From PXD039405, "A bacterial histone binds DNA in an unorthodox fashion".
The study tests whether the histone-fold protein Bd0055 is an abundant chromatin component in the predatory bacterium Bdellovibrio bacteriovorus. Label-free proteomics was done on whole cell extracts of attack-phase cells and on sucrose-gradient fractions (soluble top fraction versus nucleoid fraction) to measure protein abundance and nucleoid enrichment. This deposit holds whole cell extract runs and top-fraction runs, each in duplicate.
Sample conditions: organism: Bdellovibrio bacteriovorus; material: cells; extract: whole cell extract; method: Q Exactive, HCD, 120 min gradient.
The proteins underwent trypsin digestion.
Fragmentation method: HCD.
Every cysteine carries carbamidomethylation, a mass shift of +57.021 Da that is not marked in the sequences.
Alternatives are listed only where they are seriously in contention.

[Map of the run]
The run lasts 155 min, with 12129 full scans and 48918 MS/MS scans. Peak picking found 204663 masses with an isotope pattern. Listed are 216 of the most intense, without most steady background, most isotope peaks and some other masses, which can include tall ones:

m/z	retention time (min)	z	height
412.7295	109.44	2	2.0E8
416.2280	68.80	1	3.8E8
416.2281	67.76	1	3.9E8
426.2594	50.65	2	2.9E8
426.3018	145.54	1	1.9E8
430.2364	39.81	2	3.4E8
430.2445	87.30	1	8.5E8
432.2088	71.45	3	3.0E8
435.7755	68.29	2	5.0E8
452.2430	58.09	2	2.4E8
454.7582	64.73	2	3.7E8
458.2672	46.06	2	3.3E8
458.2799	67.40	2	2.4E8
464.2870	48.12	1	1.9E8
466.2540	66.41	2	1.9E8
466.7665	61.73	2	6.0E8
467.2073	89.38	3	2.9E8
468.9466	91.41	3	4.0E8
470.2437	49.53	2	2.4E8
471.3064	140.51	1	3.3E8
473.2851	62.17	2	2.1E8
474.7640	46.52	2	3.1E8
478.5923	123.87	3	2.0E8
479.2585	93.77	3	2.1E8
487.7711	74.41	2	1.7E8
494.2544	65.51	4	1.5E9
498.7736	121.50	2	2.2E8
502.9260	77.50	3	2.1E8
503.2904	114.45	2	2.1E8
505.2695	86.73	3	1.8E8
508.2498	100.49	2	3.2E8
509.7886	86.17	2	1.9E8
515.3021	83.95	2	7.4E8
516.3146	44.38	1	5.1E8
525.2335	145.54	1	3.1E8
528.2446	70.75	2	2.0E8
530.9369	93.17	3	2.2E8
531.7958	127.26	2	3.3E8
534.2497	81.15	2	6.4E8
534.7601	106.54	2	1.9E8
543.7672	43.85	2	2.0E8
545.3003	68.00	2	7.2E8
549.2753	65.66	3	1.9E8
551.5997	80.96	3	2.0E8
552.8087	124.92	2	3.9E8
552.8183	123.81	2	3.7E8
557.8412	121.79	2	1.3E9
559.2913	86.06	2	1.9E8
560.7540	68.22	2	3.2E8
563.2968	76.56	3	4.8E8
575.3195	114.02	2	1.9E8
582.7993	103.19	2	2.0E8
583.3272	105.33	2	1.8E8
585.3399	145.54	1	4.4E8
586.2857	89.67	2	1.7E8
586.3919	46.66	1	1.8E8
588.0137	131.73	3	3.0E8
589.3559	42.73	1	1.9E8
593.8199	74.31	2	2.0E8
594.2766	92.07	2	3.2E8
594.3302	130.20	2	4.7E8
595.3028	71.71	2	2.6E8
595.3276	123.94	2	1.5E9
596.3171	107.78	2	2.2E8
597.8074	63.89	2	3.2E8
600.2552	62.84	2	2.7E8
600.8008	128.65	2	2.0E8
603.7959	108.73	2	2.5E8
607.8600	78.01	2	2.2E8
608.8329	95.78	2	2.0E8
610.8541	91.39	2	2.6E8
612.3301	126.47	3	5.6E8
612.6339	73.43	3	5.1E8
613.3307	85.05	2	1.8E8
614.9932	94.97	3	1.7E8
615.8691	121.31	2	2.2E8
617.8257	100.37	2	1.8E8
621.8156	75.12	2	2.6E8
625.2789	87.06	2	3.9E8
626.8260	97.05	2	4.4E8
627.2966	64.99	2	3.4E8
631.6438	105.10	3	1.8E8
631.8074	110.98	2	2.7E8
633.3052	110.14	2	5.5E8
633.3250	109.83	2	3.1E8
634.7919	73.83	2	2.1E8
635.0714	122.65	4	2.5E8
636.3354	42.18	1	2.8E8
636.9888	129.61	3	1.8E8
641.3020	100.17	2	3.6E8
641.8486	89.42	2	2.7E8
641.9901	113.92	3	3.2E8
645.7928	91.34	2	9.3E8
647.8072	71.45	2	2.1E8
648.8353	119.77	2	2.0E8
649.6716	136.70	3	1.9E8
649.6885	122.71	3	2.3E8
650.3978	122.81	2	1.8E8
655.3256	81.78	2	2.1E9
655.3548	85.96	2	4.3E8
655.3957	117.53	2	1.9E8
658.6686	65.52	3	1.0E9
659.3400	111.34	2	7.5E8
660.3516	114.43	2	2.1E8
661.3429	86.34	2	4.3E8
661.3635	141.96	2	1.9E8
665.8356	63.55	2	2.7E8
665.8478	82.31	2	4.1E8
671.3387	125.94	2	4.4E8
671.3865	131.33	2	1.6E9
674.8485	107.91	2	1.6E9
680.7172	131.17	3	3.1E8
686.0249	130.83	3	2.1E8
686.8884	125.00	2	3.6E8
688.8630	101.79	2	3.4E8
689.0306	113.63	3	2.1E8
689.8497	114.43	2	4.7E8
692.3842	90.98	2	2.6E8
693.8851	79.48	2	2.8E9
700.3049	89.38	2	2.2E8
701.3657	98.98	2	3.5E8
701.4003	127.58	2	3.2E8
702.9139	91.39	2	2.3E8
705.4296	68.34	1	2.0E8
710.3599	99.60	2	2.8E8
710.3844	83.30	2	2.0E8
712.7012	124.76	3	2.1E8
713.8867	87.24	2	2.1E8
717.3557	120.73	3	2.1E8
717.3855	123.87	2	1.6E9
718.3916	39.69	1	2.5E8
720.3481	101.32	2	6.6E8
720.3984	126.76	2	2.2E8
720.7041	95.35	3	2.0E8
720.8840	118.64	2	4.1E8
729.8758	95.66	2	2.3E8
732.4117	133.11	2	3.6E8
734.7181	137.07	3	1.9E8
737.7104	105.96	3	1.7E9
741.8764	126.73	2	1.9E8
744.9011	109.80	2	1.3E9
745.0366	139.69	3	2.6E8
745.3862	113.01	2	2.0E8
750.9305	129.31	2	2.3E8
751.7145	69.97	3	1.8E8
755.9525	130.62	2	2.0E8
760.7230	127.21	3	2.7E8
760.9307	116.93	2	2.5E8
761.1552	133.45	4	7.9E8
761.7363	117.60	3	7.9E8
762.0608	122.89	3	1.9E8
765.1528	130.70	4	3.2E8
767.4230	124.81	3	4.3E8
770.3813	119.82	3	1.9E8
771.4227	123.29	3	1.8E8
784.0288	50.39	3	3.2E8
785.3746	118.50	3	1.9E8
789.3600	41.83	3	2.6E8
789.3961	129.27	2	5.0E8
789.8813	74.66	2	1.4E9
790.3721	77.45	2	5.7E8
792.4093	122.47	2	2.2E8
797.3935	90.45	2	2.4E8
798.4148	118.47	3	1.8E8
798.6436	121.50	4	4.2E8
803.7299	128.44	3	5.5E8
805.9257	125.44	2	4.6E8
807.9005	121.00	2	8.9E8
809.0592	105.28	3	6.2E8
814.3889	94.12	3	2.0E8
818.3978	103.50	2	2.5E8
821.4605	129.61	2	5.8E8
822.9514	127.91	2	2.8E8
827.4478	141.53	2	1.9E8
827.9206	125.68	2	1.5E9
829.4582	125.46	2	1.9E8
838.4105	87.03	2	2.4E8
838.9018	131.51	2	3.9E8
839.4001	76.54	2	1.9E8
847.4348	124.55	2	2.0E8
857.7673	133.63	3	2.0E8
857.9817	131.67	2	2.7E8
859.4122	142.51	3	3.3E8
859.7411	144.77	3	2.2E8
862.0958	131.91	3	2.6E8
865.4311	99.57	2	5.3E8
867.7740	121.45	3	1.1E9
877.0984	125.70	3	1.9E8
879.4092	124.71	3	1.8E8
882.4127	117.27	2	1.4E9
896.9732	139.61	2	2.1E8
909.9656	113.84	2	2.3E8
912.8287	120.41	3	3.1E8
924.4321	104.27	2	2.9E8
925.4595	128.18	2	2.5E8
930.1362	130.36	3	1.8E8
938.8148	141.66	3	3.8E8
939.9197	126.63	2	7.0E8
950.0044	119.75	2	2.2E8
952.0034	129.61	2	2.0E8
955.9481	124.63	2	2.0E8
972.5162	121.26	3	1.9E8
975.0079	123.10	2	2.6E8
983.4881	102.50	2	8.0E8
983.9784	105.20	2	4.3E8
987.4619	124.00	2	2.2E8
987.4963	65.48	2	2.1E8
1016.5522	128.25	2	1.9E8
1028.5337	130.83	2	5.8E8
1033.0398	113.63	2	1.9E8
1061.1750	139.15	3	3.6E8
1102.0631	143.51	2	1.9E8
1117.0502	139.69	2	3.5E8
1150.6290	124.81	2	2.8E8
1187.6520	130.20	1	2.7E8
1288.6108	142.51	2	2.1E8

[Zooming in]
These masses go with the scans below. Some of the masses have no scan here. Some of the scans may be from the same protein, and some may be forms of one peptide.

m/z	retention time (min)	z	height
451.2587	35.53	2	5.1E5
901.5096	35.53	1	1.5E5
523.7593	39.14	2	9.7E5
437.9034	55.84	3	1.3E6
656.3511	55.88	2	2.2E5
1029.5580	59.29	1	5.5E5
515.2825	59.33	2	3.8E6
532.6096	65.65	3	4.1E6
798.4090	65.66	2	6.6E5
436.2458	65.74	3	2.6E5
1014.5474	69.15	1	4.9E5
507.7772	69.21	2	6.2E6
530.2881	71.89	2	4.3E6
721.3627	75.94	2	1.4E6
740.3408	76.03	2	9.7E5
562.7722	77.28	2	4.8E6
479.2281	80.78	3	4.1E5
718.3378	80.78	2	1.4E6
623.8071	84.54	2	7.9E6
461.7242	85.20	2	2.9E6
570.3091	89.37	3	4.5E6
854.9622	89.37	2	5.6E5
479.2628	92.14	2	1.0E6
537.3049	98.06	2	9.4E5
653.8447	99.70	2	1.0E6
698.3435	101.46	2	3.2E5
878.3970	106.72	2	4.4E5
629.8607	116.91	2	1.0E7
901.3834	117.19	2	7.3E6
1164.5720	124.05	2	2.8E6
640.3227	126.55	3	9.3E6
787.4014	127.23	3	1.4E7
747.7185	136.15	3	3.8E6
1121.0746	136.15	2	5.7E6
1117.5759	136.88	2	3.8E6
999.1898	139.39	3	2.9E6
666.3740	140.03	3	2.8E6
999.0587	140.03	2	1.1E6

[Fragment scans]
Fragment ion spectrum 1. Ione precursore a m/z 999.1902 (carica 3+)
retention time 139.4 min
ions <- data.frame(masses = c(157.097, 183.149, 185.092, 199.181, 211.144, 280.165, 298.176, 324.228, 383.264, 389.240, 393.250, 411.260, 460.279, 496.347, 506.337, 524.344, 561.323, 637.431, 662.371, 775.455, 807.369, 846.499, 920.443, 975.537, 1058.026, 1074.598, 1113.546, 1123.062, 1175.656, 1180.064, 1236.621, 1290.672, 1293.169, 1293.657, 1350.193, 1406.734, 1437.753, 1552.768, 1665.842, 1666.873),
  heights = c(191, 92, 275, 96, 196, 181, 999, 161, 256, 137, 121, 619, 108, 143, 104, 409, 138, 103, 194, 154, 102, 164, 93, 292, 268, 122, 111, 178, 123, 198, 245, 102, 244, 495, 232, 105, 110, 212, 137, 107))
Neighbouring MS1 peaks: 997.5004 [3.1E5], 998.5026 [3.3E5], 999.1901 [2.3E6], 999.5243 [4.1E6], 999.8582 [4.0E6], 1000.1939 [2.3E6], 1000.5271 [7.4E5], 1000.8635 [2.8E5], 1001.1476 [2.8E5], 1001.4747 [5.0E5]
Putative peptide: SPLLLLDEPTNHLDFDTVEALTTALEK
Match probability: 0.99
From: ABC transporter, ATP-binding protein (Bd3566, Q6MHH8)
Peak labels:
157.097: a2+
183.149: internal PL-CO
185.092: b2+
211.144: internal PL
280.165: b3-H2O+
298.176: b3+
324.228: internal PLL
383.264: a4+
389.240: y3+
393.250: b4-H2O+
411.260: b4+
460.279: y4+
496.347: a5+
506.337: b5-H2O+
524.344: b5+
561.323: y5+
637.431: b6+
662.371: y6+
775.455: y7+
846.499: y8+
975.537: y9+
1058.026: y19++
1074.598: y10+
1113.546: y20-H2O++
1175.656: y11+
1180.064: y21++
1236.621: y22++
1290.672: y12+
1293.169: y23++
1437.753: y13+
1552.768: y14+
1665.842: y15+

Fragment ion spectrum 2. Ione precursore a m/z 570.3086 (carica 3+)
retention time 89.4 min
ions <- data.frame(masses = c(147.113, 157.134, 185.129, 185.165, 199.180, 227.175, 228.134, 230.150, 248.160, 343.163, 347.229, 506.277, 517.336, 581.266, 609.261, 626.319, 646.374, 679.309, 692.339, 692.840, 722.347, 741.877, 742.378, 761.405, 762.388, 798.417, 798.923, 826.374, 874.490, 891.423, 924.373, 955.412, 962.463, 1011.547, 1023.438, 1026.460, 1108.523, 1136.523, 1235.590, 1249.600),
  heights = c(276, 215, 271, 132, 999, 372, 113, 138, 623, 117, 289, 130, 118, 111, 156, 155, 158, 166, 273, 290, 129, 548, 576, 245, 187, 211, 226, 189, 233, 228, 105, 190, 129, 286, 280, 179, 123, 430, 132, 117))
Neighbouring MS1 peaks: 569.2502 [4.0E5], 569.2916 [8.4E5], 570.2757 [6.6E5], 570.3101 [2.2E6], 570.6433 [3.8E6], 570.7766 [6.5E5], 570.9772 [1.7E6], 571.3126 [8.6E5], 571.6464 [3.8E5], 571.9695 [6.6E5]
Putative peptide: ILVDQEHLDEGIVTK
Match probability: 0.99
From: ABC transporter, ATP-binding protein (Bd3566, Q6MHH8)
Peak labels:
147.113: y1+
199.180: a2+
227.175: b2+
230.150: y2-H2O+
248.160: y2+
343.163: internal VDQ
347.229: y3+
506.277: y9++
517.336: y5+
626.319: y11-NH3++
646.374: y6+
692.339: y12++
692.840: y12++ iso1
741.877: y13++
742.378: y13++ iso1
761.405: y7+
798.417: y14++
798.923: y14++ iso1
874.490: y8+
1011.547: y9+
1249.600: b11+

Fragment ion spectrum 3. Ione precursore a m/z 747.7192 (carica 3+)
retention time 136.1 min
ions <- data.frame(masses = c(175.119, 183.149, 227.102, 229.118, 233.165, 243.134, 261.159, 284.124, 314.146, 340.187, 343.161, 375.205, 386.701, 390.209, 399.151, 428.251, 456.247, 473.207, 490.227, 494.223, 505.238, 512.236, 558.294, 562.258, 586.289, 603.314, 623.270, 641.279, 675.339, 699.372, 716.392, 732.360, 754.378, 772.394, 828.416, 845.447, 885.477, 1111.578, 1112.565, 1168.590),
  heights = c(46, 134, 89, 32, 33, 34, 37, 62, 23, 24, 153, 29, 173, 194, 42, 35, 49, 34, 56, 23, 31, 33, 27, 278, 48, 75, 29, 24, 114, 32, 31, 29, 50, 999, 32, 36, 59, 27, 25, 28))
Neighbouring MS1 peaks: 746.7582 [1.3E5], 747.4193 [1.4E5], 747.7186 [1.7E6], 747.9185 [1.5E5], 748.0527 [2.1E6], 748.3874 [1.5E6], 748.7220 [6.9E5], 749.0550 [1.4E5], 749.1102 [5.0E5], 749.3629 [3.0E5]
Putative peptide: IDNLFIELDGPEIPIGDGSAR
Match probability: 0.99
From: UDP-3-O-acyl-N-acetylglucosamine deacetylase (lpxC, Q6MKC0)
Peak labels:
175.119: y1+
227.102: internal PE
229.118: b2+
233.165: internal LF-CO
243.134: internal IE
261.159: internal LF
284.124: internal GPE
340.187: internal PEI
343.161: b3+
375.205: internal NLF
386.701: y8++
390.209: y4+
399.151: internal DGPE
428.251: a4+
456.247: b4+
490.227: internal DNLF
505.238: y5+
562.258: y6+
586.289: b5-NH3+
603.314: b5+
675.339: y7+
699.372: b6-NH3+
716.392: b6+
754.378: y8-H2O+
772.394: y8+
828.416: b7-NH3+
845.447: b7+
885.477: y9+
1111.578: y11+
1112.565: b10-H2O+
1168.590: y12+

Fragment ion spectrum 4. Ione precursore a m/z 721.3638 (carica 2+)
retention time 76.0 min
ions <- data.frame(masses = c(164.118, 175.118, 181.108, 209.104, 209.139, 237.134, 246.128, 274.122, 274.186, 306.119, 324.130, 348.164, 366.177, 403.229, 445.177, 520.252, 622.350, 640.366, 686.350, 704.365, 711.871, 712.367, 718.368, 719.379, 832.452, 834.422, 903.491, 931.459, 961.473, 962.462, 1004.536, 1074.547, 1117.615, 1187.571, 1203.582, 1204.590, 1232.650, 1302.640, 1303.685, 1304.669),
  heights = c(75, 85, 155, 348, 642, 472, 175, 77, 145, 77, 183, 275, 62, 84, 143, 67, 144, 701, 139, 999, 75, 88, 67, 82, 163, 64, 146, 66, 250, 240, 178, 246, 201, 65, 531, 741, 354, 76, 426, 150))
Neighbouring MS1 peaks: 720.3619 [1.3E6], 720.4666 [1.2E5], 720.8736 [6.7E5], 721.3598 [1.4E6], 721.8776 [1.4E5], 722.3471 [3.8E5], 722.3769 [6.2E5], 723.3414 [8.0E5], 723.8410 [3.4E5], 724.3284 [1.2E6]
Putative peptide: HVELGADISDEVR as its M+2 isotope
Match probability: 0.99
From: UDP-3-O-acyl-N-acetylglucosamine deacetylase (lpxC, Q6MKC0)
Peak labels:
175.118: y1+
209.139: a2+
237.134: b2+
274.186: y2+
348.164: b3-H2O+
366.177: b3+
403.229: y3+
718.368: y6+
1074.547: y10+
1203.582: y11+
1204.590: y11+ iso1
1302.640: y12+

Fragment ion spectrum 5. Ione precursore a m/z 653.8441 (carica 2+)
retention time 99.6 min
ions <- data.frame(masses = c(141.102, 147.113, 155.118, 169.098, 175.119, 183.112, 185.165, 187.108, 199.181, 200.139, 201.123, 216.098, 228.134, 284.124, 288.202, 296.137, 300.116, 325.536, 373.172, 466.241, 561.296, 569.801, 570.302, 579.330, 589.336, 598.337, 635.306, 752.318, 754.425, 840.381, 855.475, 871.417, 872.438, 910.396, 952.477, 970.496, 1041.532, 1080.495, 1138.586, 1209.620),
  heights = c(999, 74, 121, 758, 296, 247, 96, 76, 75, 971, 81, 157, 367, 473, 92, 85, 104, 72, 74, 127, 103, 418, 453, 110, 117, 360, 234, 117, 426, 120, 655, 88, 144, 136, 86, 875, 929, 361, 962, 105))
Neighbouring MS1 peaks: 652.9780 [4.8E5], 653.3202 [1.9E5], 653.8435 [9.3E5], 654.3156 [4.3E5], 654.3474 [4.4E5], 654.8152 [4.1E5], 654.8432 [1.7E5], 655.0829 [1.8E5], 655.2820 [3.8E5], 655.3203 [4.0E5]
Putative peptide: PAPADTGVYFIR
Match probability: 0.99
From: UDP-3-O-acyl-N-acetylglucosamine deacetylase (lpxC, Q6MKC0)
Peak labels:
141.102: a2+
169.098: b2+
175.119: y1+
284.124: internal PAD
288.202: y2+
373.172: internal DTGV
569.801: y10++
570.302: y10++ iso1
598.337: y4+
754.425: y6+
855.475: y7+
952.477: y8-H2O+
970.496: y8+
1041.532: y9+
1138.586: y10+
1209.620: y11+

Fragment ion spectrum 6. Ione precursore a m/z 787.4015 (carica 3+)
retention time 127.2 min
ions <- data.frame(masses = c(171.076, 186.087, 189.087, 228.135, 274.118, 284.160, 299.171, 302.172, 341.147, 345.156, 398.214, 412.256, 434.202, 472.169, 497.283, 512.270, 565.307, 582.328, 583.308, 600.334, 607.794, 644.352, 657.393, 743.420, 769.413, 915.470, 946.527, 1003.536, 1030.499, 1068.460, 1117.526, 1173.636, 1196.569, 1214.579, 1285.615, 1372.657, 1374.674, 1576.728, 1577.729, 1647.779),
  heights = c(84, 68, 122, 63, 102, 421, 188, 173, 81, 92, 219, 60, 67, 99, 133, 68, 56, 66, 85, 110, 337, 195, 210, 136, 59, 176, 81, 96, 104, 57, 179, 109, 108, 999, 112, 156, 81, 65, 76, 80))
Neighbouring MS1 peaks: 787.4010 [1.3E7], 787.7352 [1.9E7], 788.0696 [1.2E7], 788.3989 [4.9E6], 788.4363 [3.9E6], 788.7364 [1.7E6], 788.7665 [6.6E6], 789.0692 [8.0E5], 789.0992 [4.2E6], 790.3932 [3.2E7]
Putative peptide: STLLNAIAGFSAPSDGDVFVGGHK
Match probability: 0.99
From: ABC transporter ATP-binding protein (ssuB, Q6MJM5)
Peak labels:
171.076: b2-H2O+
186.087: internal NA
189.087: b2+
228.135: internal LN
284.160: b3-H2O+
299.171: internal LNA
302.172: b3+
398.214: y4+
412.256: internal LLNA
472.169: internal PSDGD
497.283: y5+
512.270: b5-NH3+
582.328: b6-H2O+
583.308: b6-NH3+
600.334: b6+
607.794: y12++
644.352: y6+
743.420: y7+
915.470: y9+
1030.499: y10+
1117.526: y11+
1196.569: y12-H2O+
1214.579: y12+
1285.615: y13+
1372.657: y14+
1576.728: y16+
1577.729: y16+ iso1
1647.779: y17+

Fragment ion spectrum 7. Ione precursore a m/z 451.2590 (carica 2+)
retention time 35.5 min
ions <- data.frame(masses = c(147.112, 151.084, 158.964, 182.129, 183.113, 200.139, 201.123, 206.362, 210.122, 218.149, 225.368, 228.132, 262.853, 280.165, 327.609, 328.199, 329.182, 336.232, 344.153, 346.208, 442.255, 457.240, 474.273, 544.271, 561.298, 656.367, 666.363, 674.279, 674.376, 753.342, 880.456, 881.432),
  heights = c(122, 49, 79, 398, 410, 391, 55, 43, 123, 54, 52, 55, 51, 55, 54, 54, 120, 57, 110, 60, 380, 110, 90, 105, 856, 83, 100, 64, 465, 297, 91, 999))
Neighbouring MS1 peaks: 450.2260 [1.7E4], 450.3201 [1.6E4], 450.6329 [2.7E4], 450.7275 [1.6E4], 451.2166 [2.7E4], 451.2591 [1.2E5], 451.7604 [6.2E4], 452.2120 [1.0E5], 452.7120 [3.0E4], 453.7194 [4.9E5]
Putative peptide: QVLSQQAK
Match probability: 0.99
From: ABC transporter, ATP-binding protein (Bd3566, Q6MHH8)
Peak labels:
147.112: y1+
200.139: a2+
201.123: y2-NH3+
210.122: b2-H2O+
218.149: y2+
228.132: b2+
328.199: y3-H2O+
329.182: y3-NH3+
344.153: internal SQQ
346.208: y3+
442.255: prec-H2O++
457.240: y4-NH3+
474.273: y4+
544.271: y5-NH3+
561.298: y5+
656.367: y6-H2O+
666.363: b6-H2O+
674.376: y6+

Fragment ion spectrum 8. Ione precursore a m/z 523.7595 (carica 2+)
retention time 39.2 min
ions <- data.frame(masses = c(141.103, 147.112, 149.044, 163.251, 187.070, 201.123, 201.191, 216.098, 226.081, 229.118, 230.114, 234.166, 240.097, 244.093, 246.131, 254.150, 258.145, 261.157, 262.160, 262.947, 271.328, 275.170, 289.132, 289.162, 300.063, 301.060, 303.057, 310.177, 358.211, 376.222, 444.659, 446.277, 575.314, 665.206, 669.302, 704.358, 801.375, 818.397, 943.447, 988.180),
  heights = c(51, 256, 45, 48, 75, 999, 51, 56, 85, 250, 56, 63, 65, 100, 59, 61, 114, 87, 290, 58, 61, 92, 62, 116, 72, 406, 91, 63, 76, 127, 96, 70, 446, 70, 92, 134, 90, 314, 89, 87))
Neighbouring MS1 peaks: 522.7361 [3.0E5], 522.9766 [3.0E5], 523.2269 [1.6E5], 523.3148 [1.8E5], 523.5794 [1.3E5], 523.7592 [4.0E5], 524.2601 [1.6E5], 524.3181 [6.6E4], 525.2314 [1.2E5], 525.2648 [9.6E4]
Putative peptide: DLNEGAATQK
Match probability: 0.99
From: ABC transporter, ATP-binding protein (Bd3566, Q6MHH8)
Peak labels:
147.112: y1+
187.070: internal EG
201.123: a2+
216.098: internal NE-CO
226.081: internal NE-H2O
229.118: b2+
230.114: internal TQ
244.093: internal NE
258.145: y2-NH3+
275.170: y2+
358.211: y3-H2O+
376.222: y3+
575.314: y6+
704.358: y7+
801.375: y8-NH3+
818.397: y8+

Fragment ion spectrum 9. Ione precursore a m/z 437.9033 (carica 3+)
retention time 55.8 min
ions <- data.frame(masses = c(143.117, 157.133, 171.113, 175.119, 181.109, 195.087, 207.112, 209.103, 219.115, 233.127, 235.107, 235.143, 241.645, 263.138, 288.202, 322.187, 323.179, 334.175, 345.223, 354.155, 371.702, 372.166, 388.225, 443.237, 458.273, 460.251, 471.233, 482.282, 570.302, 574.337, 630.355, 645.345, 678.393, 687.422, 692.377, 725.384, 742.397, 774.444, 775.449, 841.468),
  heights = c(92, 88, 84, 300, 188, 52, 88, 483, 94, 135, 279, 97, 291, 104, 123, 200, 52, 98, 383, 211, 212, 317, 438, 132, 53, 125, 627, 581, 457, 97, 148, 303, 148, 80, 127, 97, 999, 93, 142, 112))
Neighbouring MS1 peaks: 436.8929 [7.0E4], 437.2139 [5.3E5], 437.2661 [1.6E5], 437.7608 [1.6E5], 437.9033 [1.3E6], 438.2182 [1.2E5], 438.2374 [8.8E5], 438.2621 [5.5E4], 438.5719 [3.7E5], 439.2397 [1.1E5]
Putative peptide: HAYVVPYHGLR
Match probability: 0.99
From: UDP-3-O-acyl-N-acetylglucosamine deacetylase (lpxC, Q6MKC0)
Peak labels:
143.117: internal GL-CO
171.113: internal GL
175.119: y1+
181.109: a2+
195.087: internal HG
207.112: internal AY-CO
209.103: b2+
235.107: internal AY
235.143: internal YV-CO
241.645: y4++
263.138: internal YV
288.202: y2+
323.179: y5++
334.175: internal AYV
345.223: y3+
354.155: b3-H2O+
371.702: y6++
372.166: b3+
443.237: a4+
471.233: b4+
482.282: y4+
570.302: b5+
645.345: y5+
742.397: y6+
841.468: y7+

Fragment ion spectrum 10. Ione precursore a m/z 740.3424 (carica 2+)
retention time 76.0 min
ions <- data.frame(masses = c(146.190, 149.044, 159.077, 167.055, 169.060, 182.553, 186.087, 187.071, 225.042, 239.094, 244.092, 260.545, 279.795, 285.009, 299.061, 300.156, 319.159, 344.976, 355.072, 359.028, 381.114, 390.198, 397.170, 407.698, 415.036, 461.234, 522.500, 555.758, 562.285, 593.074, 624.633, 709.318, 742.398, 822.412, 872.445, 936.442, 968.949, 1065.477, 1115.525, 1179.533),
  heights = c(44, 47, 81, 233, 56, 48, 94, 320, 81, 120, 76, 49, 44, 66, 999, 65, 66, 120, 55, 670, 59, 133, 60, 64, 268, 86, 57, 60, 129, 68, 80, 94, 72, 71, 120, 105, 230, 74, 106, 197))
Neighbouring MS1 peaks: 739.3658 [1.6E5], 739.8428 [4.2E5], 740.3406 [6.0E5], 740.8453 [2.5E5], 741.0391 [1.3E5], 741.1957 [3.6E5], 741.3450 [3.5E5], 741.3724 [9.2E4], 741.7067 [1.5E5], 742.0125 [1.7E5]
Putative peptide: DALNENLM[Oxidation]TAAGDK as its M+1 isotope
Match probability: 0.99
From: ABC transporter, ATP-binding protein (Bd3566, Q6MHH8)
Peak labels:
159.077: a2+
169.060: b2-H2O+
187.071: b2+
244.092: internal AGD
300.156: b3+
319.159: y3+
390.198: y4+
397.170: b4-NH3+
461.234: y5+
562.285: y6+
709.318: y7+
822.412: y8+
872.445: y9-CH4SO+
936.442: y9+
1065.477: y10+
1115.525: y11-CH4SO+
1179.533: y11+

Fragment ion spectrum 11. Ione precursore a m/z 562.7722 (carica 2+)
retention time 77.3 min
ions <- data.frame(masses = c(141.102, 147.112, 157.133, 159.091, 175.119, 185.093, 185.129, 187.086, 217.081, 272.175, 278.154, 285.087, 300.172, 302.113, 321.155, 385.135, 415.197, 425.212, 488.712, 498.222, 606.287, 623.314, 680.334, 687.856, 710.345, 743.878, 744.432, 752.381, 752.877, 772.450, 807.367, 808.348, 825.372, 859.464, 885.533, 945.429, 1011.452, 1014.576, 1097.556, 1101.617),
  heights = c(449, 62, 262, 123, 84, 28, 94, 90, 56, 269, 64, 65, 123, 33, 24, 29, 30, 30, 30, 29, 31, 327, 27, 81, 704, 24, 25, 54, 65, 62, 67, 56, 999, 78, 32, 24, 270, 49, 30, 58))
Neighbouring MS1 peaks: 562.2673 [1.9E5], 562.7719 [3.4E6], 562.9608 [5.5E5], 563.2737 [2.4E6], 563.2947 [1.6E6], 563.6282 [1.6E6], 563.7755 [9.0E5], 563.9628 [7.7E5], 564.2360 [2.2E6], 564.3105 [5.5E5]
Putative peptide: IWDSPTSYR
Match probability: 0.99
From: UDP-3-O-acyl-N-acetylglucosamine deacetylase (lpxC, Q6MKC0)
Peak labels:
159.091: immonium W
175.119: y1+
185.093: internal SP
272.175: a2+
300.172: b2+
302.113: internal WD
321.155: y2-NH3+
415.197: b3+
425.212: y3+
606.287: y5-NH3+
623.314: y5+
710.345: y6+
807.367: y7-H2O+
808.348: y7-NH3+
825.372: y7+
1011.452: y8+

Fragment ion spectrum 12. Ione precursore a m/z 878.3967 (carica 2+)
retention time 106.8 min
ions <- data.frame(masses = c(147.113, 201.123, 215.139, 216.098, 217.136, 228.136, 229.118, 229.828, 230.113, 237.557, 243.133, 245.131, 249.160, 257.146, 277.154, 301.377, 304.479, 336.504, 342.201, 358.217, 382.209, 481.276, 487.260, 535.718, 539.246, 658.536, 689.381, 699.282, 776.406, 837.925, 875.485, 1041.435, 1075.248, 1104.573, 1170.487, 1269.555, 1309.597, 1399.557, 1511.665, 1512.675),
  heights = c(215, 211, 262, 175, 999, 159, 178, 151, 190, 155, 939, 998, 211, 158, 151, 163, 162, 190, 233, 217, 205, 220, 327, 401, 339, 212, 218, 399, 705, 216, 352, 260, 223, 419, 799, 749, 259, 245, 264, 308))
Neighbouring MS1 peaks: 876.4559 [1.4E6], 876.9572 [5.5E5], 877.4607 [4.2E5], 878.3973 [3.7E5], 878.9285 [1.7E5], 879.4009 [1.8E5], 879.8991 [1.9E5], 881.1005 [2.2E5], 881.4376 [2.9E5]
Putative peptide: MILEVENVECGYGDK
Match probability: 0.99
From: ABC transporter, ATP-binding protein (Bd3566, Q6MHH8)
Peak labels:
147.113: y1+
201.123: internal EV-CO
215.139: internal LE-CO
217.136: a2+
229.118: internal EV
243.133: internal LE
245.131: b2+
342.201: internal LEV
358.217: b3+
487.260: b4+
539.246: y5+
699.282: y6+
1041.435: y9+
1170.487: y10+
1269.555: y11+
1511.665: y13+
1512.675: y13+ iso1

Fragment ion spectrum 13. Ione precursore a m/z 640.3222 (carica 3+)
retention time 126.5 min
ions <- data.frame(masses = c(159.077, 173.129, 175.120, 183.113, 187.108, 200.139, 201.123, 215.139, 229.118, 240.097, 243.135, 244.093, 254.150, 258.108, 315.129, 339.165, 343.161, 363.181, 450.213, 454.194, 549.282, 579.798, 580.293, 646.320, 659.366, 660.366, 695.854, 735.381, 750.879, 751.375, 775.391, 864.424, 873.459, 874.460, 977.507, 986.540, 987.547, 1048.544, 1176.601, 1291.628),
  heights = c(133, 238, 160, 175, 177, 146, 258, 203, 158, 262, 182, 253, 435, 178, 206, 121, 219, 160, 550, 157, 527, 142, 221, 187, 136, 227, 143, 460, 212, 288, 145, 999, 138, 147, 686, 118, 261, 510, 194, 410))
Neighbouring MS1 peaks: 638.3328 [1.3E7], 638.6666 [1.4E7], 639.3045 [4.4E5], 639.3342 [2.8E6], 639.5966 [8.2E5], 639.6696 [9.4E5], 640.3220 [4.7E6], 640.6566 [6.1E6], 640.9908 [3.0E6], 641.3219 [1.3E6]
Putative peptide: unidentified

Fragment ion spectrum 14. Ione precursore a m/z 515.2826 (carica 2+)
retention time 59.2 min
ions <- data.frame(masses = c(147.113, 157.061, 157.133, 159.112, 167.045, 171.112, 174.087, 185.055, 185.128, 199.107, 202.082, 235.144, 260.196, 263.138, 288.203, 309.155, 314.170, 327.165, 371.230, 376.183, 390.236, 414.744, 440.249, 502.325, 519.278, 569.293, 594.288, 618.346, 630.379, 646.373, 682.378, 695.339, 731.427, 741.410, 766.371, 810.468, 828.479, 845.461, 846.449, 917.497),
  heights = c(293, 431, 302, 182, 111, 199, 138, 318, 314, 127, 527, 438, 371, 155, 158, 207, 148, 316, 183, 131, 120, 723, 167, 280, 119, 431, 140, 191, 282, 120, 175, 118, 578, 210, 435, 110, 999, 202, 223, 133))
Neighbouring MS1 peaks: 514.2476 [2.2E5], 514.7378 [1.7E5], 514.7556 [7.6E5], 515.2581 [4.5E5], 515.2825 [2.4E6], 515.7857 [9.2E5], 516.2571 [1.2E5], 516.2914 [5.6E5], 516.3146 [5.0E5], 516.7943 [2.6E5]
Putative peptide: SNPTQIEIK
Match probability: 0.99
From: ABC transporter ATP-binding protein (ssuB, Q6MJM5)
Peak labels:
147.113: y1+
171.112: internal PT-CO
174.087: a2+
185.055: b2-NH3+
199.107: internal PT
202.082: b2+
260.196: y2+
309.155: internal PTQ-H2O
327.165: internal PTQ
371.230: y3-H2O+
414.744: y7++
440.249: internal PTQI
502.325: y4+
569.293: internal PTQIE
630.379: y5+
682.378: internal PTQIEI
731.427: y6+
810.468: y7-H2O+
828.479: y7+

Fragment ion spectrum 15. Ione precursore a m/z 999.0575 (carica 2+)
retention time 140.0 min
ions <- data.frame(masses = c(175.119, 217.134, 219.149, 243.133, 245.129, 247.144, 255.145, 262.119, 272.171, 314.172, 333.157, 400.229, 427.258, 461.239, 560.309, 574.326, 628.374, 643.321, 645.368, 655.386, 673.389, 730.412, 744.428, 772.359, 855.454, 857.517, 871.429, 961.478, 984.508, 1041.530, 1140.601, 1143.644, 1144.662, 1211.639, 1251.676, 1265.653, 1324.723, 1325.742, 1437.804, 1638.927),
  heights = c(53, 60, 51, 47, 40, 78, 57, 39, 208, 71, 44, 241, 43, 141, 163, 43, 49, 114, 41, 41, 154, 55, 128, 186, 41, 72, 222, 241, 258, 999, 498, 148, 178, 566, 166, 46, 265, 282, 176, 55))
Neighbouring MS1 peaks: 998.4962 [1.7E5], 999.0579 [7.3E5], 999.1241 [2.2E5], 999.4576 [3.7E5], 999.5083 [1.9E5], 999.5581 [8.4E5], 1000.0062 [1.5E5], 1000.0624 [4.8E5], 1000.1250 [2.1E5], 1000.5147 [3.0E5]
Putative peptide: VFLEALLAVGIVEQDQPR
Match probability: 0.99
From: UDP-3-O-acyl-N-acetylglucosamine deacetylase (lpxC, Q6MKC0)
Peak labels:
175.119: y1+
219.149: a2+
243.133: internal LE
247.144: b2+
255.145: y2-NH3+
272.171: y2+
314.172: internal LEA
400.229: y3+
427.258: internal LEAL
461.239: internal FLEA
560.309: b5+
643.321: y5+
655.386: b6-H2O+
673.389: b6+
772.359: y6+
857.517: b8+
871.429: y7+
984.508: y8+
1041.530: y9+
1140.601: y10+
1211.639: y11+
1324.723: y12+
1437.804: y13+

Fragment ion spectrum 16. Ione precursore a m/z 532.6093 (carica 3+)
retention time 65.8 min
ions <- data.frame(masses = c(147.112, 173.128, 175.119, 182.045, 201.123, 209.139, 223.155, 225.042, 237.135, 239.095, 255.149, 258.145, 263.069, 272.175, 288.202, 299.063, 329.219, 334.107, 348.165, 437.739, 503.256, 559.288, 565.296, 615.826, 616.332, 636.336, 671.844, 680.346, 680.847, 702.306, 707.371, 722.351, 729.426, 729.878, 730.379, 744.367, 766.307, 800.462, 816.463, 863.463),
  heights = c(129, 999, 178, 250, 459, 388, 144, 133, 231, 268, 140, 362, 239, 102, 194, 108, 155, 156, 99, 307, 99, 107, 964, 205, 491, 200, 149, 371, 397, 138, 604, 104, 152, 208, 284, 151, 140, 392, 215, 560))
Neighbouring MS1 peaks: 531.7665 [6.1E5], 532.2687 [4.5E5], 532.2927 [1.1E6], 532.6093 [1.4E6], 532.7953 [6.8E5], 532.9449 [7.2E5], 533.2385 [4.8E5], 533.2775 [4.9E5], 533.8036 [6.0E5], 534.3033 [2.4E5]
Putative peptide: HVELGADISDEVRR
Match probability: 0.90
From: UDP-3-O-acyl-N-acetylglucosamine deacetylase (lpxC, Q6MKC0)
Peak labels:
175.119: y1+
209.139: a2+
237.135: b2+
348.165: b3-H2O+
437.739: y7++
559.288: y10++
615.826: y11++
671.844: y12-NH3++
680.346: y12++
680.847: y12++ iso1
722.351: b7+
729.878: y13++
730.379: y13++ iso1
744.367: y6-NH3+
Likely also present: SLGVAAPGTYK, charge 2, m/z 532.29; its peaks: y1+ 147.112, b2+ 201.123, b3+ 258.145, y5+ 565.296, y6+ 636.336, y7+ 707.371, y9+ 863.463

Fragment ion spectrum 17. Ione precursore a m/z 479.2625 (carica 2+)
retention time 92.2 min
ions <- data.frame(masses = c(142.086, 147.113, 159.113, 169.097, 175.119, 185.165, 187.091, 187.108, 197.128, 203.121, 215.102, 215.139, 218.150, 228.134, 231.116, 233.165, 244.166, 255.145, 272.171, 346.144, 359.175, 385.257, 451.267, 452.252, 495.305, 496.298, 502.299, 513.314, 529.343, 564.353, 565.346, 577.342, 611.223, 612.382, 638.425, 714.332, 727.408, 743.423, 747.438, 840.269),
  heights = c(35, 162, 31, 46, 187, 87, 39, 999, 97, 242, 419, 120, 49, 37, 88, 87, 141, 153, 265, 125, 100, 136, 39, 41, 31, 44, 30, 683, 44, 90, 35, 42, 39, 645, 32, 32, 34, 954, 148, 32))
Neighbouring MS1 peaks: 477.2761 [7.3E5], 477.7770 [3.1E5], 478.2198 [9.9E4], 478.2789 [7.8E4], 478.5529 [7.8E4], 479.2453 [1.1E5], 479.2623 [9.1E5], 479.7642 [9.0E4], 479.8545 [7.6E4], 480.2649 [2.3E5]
Putative peptide: DVMVQIPR
Match probability: 0.99
From: ABC transporter ATP-binding protein (ssuB, Q6MJM5)
Peak labels:
175.119: y1+
187.108: a2+
203.121: internal VM-CO
215.102: b2+
228.134: internal VQ
231.116: internal VM
255.145: y2-NH3+
272.171: y2+
346.144: b3+
359.175: internal MVQ
385.257: y3+
495.305: y4-H2O+
513.314: y4+
612.382: y5+
743.423: y6+

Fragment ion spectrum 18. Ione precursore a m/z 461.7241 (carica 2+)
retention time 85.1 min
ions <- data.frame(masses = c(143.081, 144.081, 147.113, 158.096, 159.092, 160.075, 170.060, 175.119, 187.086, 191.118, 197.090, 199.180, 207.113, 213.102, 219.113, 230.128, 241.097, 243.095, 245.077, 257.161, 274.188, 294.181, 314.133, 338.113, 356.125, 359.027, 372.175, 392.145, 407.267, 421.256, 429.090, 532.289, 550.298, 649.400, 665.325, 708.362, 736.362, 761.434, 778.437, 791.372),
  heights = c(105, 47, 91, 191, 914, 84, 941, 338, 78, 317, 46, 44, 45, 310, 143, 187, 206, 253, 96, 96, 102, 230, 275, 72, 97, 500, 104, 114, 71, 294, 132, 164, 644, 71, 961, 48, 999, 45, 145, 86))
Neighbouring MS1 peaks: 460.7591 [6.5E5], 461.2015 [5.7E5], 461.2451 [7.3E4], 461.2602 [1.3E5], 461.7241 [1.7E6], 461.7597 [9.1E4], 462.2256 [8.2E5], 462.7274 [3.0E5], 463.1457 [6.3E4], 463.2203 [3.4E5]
Putative peptide: WADEFVR
Match probability: 0.99
From: UDP-3-O-acyl-N-acetylglucosamine deacetylase (lpxC, Q6MKC0)
Peak labels:
159.092: immonium W
175.119: y1+
230.128: a2+
245.077: internal DE
257.161: y2-NH3+
274.188: y2+
392.145: internal DEF
421.256: y3+
532.289: y4-H2O+
550.298: y4+
665.325: y5+
736.362: y6+

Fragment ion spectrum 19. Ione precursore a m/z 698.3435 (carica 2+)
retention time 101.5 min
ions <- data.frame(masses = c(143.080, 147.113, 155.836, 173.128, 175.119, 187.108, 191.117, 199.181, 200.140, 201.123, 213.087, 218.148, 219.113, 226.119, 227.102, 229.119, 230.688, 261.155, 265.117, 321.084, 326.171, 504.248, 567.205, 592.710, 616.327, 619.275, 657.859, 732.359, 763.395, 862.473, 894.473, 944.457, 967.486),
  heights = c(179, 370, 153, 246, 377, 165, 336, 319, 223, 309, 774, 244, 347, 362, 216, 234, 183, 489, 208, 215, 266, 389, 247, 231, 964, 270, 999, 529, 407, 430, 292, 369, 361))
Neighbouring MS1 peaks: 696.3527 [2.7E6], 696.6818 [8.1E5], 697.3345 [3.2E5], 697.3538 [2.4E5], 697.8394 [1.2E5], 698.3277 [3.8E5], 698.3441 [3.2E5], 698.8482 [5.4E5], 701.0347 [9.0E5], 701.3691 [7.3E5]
Putative peptide: no confident match

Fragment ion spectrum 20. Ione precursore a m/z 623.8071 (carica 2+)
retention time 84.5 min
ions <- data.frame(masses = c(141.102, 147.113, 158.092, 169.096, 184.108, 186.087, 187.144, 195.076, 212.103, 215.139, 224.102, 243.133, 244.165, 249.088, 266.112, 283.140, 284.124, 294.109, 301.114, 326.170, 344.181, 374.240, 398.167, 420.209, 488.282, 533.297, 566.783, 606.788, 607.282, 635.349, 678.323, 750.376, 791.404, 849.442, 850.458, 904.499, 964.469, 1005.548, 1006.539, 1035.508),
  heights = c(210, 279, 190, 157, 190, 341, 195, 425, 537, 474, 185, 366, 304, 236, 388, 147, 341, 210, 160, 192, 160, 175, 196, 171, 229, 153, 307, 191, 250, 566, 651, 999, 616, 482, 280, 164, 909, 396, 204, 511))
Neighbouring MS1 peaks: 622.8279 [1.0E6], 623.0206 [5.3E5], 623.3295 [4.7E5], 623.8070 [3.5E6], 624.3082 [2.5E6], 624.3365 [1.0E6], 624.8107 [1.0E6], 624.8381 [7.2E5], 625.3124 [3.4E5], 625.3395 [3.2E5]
Putative peptide: NPADVDFNNLK
Match probability: 0.99
From: ABC transporter ATP-binding protein (ssuB, Q6MJM5)
Peak labels:
141.102: internal PA-CO
147.113: y1+
169.096: internal PA
184.108: a2+
195.076: b2-NH3+
212.103: b2+
266.112: b3-NH3+
283.140: b3+
284.124: internal PAD
374.240: y3+
398.167: b4+
488.282: y4+
566.783: y10++
635.349: y5+
750.376: y6+
849.442: y7+
964.469: y8+
1035.508: y9+

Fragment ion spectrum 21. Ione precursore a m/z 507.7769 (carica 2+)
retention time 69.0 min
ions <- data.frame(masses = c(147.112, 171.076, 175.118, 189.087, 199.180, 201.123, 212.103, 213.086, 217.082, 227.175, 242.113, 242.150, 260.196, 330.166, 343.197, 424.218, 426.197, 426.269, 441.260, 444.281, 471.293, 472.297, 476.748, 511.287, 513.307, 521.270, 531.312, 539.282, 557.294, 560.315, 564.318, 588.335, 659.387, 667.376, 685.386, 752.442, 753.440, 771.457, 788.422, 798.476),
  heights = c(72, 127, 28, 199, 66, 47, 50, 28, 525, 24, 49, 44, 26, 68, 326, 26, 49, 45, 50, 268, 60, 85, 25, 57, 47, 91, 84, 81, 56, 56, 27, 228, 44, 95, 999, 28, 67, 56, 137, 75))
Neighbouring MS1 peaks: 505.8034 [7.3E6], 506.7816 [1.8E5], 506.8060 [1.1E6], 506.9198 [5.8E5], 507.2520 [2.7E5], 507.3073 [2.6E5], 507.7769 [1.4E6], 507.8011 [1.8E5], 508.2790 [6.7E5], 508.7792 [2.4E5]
Putative peptide: TDLPGSPSLK
Match probability: 0.99
From: UDP-3-O-acyl-N-acetylglucosamine deacetylase (lpxC, Q6MKC0)
Peak labels:
147.112: y1+
189.087: a2+
201.123: internal SL
217.082: b2+
242.113: internal PGS
260.196: y2+
330.166: b3+
343.197: y7++
426.197: internal PGSPS
426.269: y4-H2O+
444.281: y4+
513.307: y5-H2O+
531.312: y5+
539.282: internal PGSPSL
588.335: y6+
667.376: y7-H2O+
685.386: y7+
798.476: y8+

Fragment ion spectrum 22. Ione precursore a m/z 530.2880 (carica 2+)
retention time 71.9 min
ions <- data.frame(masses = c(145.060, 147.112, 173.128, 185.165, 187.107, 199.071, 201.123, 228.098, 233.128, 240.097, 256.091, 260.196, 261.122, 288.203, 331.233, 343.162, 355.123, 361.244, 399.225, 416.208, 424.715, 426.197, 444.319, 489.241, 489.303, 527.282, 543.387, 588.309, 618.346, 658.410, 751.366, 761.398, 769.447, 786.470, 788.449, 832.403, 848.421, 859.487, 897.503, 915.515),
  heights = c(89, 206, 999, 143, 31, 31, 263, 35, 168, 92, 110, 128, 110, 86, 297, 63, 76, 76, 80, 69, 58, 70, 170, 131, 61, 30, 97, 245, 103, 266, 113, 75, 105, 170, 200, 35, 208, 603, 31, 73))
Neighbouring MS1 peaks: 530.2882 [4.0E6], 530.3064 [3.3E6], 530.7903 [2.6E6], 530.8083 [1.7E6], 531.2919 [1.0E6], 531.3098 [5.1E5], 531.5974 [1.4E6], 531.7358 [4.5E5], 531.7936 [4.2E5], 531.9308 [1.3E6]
Putative peptide: GSEQDVIALK
Match probability: 0.99
From: ABC transporter ATP-binding protein (ssuB, Q6MJM5)
Peak labels:
145.060: b2+
147.112: y1+
256.091: b3-H2O+
260.196: y2+
331.233: y3+
343.162: internal QDV
399.225: internal DVIA
444.319: y4+
543.387: y5+
658.410: y6+
769.447: y7-NH3+
786.470: y7+
897.503: y8-H2O+
915.515: y8+
Likely also present: TVAGLEQTLK, charge 2, m/z 530.31; its peaks: b2+ 201.123, y3+ 361.244, y4+ 489.303, y5+ 618.346, y7+ 788.449, y8+ 859.487

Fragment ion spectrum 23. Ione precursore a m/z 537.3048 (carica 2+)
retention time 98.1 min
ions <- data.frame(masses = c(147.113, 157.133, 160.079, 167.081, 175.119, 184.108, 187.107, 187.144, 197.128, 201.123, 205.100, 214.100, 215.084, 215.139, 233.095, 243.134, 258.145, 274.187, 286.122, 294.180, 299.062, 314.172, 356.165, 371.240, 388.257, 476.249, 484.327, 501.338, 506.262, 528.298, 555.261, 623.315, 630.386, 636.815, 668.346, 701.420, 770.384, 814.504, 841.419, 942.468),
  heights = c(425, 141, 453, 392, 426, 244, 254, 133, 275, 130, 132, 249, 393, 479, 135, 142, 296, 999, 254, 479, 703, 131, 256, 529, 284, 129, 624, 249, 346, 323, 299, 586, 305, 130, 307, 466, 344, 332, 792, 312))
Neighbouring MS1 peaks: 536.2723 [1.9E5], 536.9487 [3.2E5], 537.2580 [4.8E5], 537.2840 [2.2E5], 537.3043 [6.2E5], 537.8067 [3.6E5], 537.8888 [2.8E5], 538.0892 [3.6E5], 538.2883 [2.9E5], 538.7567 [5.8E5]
Putative peptide: QMLAEILQK
Match probability: 0.99
From: ABC transporter, ATP-binding protein (Bd3566, Q6MHH8)
Peak labels:
147.113: y1+
258.145: y2-NH3+
314.172: internal LAE
356.165: b3-NH3+
388.257: y3+
501.338: y4+
528.298: prec-H2O++
555.261: b5-H2O+
630.386: y5+
668.346: b6-H2O+
701.420: y6+
814.504: y7+

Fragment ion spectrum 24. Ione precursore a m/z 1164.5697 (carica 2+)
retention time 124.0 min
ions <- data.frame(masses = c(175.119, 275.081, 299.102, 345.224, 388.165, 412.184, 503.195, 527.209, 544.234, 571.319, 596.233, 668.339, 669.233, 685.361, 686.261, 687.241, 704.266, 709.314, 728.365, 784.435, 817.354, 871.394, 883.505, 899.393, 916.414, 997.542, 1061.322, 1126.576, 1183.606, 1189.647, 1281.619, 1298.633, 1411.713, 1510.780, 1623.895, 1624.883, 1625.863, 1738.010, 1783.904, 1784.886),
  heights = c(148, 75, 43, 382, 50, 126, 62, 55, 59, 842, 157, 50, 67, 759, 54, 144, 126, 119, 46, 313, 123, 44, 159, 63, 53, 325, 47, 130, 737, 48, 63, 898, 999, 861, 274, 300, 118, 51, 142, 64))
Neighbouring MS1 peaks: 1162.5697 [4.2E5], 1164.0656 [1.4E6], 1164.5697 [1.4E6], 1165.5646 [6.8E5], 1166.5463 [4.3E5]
Putative peptide: GGSLDNCIVLDGENVVNPEGLR as its M+1 isotope
Match probability: 0.99
From: UDP-3-O-acyl-N-acetylglucosamine deacetylase (lpxC, Q6MKC0)
Peak labels:
175.119: y1+
275.081: internal NC
345.224: y3+
388.165: internal NCI
412.184: b5-H2O+
503.195: internal LDNC
527.209: b6-NH3+
544.234: b6+
571.319: y5+
668.339: y6-NH3+
685.361: y6+
686.261: b7-H2O+
687.241: b7-NH3+
704.266: b7+
784.435: y7+
817.354: b8+
883.505: y8+
899.393: b9-NH3+
916.414: b9+
997.542: y9+
1126.576: y10+
1183.606: y11+
1281.619: y12-NH3+
1298.633: y12+
1411.713: y13+
1510.780: y14+
1623.895: y15+
1783.904: y16+

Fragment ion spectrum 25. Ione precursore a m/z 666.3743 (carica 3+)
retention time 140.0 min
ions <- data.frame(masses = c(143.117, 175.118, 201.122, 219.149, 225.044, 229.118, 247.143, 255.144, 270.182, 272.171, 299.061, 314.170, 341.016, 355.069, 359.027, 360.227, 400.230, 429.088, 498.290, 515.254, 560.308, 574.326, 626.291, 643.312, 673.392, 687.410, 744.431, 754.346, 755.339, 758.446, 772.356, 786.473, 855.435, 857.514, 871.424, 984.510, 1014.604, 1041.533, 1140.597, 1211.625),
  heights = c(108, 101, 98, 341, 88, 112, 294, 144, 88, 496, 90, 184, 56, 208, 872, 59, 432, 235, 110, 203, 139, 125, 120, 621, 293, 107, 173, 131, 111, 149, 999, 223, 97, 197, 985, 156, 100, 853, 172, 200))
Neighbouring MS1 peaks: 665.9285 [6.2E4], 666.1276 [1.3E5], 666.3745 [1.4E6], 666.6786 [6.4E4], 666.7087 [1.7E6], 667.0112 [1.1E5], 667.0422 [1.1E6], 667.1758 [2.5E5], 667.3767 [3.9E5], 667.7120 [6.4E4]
Same neutral mass as scan 15, at another charge and at about the same time. The peaks in common include scan 15's y3+, y5+, y6+, y7+, y8+, y9+, y10+ and y11+.
Putative peptide: VFLEALLAVGIVEQDQPR
Match probability: 0.99
From: UDP-3-O-acyl-N-acetylglucosamine deacetylase (lpxC, Q6MKC0)
Peak labels:
175.118: y1+
201.122: internal VE-CO
219.149: a2+
229.118: internal VE
247.143: b2+
255.144: y2-NH3+
270.182: internal VGI
272.171: y2+
314.170: internal LEA
360.227: b3+
400.230: y3+
515.254: y4+
560.308: b5+
626.291: y5-NH3+
643.312: y5+
673.392: b6+
754.346: y6-H2O+
772.356: y6+
786.473: b7+
857.514: b8+
871.424: y7+
984.510: y8+
1041.533: y9+
1140.597: y10+
1211.625: y11+

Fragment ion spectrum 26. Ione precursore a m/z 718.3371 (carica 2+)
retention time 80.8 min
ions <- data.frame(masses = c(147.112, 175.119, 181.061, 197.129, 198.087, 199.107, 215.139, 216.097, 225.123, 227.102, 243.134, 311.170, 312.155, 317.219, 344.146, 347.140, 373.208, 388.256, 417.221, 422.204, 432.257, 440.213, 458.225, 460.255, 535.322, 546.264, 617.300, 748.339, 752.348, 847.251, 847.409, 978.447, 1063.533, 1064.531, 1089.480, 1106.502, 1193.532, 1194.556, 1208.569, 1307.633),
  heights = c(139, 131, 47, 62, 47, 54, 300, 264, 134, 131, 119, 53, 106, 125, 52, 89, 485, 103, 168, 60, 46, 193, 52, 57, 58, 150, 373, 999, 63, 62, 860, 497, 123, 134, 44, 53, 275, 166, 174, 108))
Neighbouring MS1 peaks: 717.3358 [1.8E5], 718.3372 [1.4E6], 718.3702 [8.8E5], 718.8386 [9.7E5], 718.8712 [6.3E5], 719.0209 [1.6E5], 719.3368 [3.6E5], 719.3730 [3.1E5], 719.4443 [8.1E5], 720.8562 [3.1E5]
Putative peptide: ELSQMVMAEQNR
Match probability: 0.99
From: ABC transporter ATP-binding protein (ssuB, Q6MJM5)
Peak labels:
175.119: y1+
198.087: internal SQ-H2O
215.139: a2+
216.097: internal SQ
225.123: b2-H2O+
243.134: b2+
312.155: b3-H2O+
347.140: internal SQM
417.221: y3+
440.213: b4-H2O+
458.225: b4+
546.264: y4+
617.300: y5+
748.339: y6+
847.409: y7+
978.447: y8+
1089.480: y9-NH3+
1106.502: y9+
1193.532: y10+
Likely also present: KVDIDITYDPEK, charge 2, m/z 718.37; its peaks: y1+ 147.112, y3+ 373.208, y6+ 752.348, b9+ 1063.533, y10+ 1208.569, y11+ 1307.633

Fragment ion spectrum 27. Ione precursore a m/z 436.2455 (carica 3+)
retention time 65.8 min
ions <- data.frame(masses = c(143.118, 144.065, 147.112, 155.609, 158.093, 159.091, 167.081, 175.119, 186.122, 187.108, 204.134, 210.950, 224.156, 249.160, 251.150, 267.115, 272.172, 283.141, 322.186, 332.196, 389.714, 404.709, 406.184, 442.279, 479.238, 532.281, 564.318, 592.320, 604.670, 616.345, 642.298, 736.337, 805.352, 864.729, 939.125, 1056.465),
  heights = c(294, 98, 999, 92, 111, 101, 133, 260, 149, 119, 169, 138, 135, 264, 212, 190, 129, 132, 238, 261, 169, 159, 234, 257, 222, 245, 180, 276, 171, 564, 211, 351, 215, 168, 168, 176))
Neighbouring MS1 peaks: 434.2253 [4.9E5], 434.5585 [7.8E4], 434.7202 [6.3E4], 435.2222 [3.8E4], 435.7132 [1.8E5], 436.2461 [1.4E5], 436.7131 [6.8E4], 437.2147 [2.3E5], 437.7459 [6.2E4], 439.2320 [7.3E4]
Putative peptide: GNHLGIVGLNGAGK
Match probability: 0.90
From: ABC transporter, ATP-binding protein (Bd3566, Q6MHH8)
Peak labels:
147.112: y1+
187.108: y2-NH3+
204.134: y2+
332.196: y4+
479.238: b5+
592.320: b6+
616.345: y7+

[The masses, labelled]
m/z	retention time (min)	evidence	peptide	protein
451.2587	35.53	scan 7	QVLSQQAK	ABC transporter, ATP-binding protein (Q6MHH8)
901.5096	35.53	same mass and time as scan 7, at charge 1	QVLSQQAK	ABC transporter, ATP-binding protein (Q6MHH8)
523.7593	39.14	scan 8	DLNEGAATQK	ABC transporter, ATP-binding protein (Q6MHH8)
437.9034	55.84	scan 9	HAYVVPYHGLR	lpxC
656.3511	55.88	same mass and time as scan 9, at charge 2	HAYVVPYHGLR	lpxC
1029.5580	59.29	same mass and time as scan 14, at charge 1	SNPTQIEIK	ssuB
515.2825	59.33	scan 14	SNPTQIEIK	ssuB
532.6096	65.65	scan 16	HVELGADISDEVRR	lpxC
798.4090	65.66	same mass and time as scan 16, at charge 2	HVELGADISDEVRR	lpxC
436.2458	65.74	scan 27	GNHLGIVGLNGAGK	ABC transporter, ATP-binding protein (Q6MHH8)
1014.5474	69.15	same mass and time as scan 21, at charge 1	TDLPGSPSLK	lpxC
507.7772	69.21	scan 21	TDLPGSPSLK	lpxC
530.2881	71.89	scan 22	GSEQDVIALK	ssuB
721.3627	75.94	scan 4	HVELGADISDEVR as its M+2 isotope	lpxC
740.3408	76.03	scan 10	DALNENLM[Oxidation]TAAGDK as its M+1 isotope	ABC transporter, ATP-binding protein (Q6MHH8)
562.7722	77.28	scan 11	IWDSPTSYR	lpxC
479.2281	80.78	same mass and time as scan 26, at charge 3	ELSQMVMAEQNR	ssuB
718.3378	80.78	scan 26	ELSQMVMAEQNR	ssuB
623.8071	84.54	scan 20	NPADVDFNNLK	ssuB
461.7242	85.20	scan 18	WADEFVR	lpxC
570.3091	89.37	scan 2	ILVDQEHLDEGIVTK	ABC transporter, ATP-binding protein (Q6MHH8)
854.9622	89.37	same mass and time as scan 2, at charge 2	ILVDQEHLDEGIVTK	ABC transporter, ATP-binding protein (Q6MHH8)
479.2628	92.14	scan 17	DVMVQIPR	ssuB
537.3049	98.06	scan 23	QMLAEILQK	ABC transporter, ATP-binding protein (Q6MHH8)
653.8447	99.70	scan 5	PAPADTGVYFIR	lpxC
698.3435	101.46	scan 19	unknown	-
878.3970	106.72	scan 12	MILEVENVECGYGDK	ABC transporter, ATP-binding protein (Q6MHH8)
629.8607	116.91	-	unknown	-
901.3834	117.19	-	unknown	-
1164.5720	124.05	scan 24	GGSLDNCIVLDGENVVNPEGLR as its M+1 isotope	lpxC
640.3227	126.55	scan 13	unknown	-
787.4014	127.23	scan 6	STLLNAIAGFSAPSDGDVFVGGHK	ssuB
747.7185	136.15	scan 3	IDNLFIELDGPEIPIGDGSAR	lpxC
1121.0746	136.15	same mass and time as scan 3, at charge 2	IDNLFIELDGPEIPIGDGSAR	lpxC
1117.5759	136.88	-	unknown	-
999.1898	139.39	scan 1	SPLLLLDEPTNHLDFDTVEALTTALEK	ABC transporter, ATP-binding protein (Q6MHH8)
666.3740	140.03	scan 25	VFLEALLAVGIVEQDQPR	lpxC
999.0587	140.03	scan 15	VFLEALLAVGIVEQDQPR	lpxC

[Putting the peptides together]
- Scans 1, 2, 7, 8, 10, 12, 23 and 27: 8 peptides of ABC transporter, ATP-binding protein (Bd3566, Q6MHH8). These scans cover residues 62-76, 222-238, 294-308, 321-334, 433-459, 512-521 and 568-581 of its 622 residues.
- Scans 3, 4, 5, 9, 11, 15, 16, 18, 21, 24 and 25: 10 peptides of UDP-3-O-acyl-N-acetylglucosamine deacetylase (lpxC, Q6MKC0). These scans cover residues 30-51, 88-126, 143-153, 206-234 and 272-294 of its 302 residues.
- Scans 6, 14, 17, 20, 22 and 26: 6 peptides of ABC transporter ATP-binding protein (ssuB, Q6MJM5). These scans cover residues 2-10, 18-27, 50-73, 221-228, 231-241 and 243-254 of its 266 residues.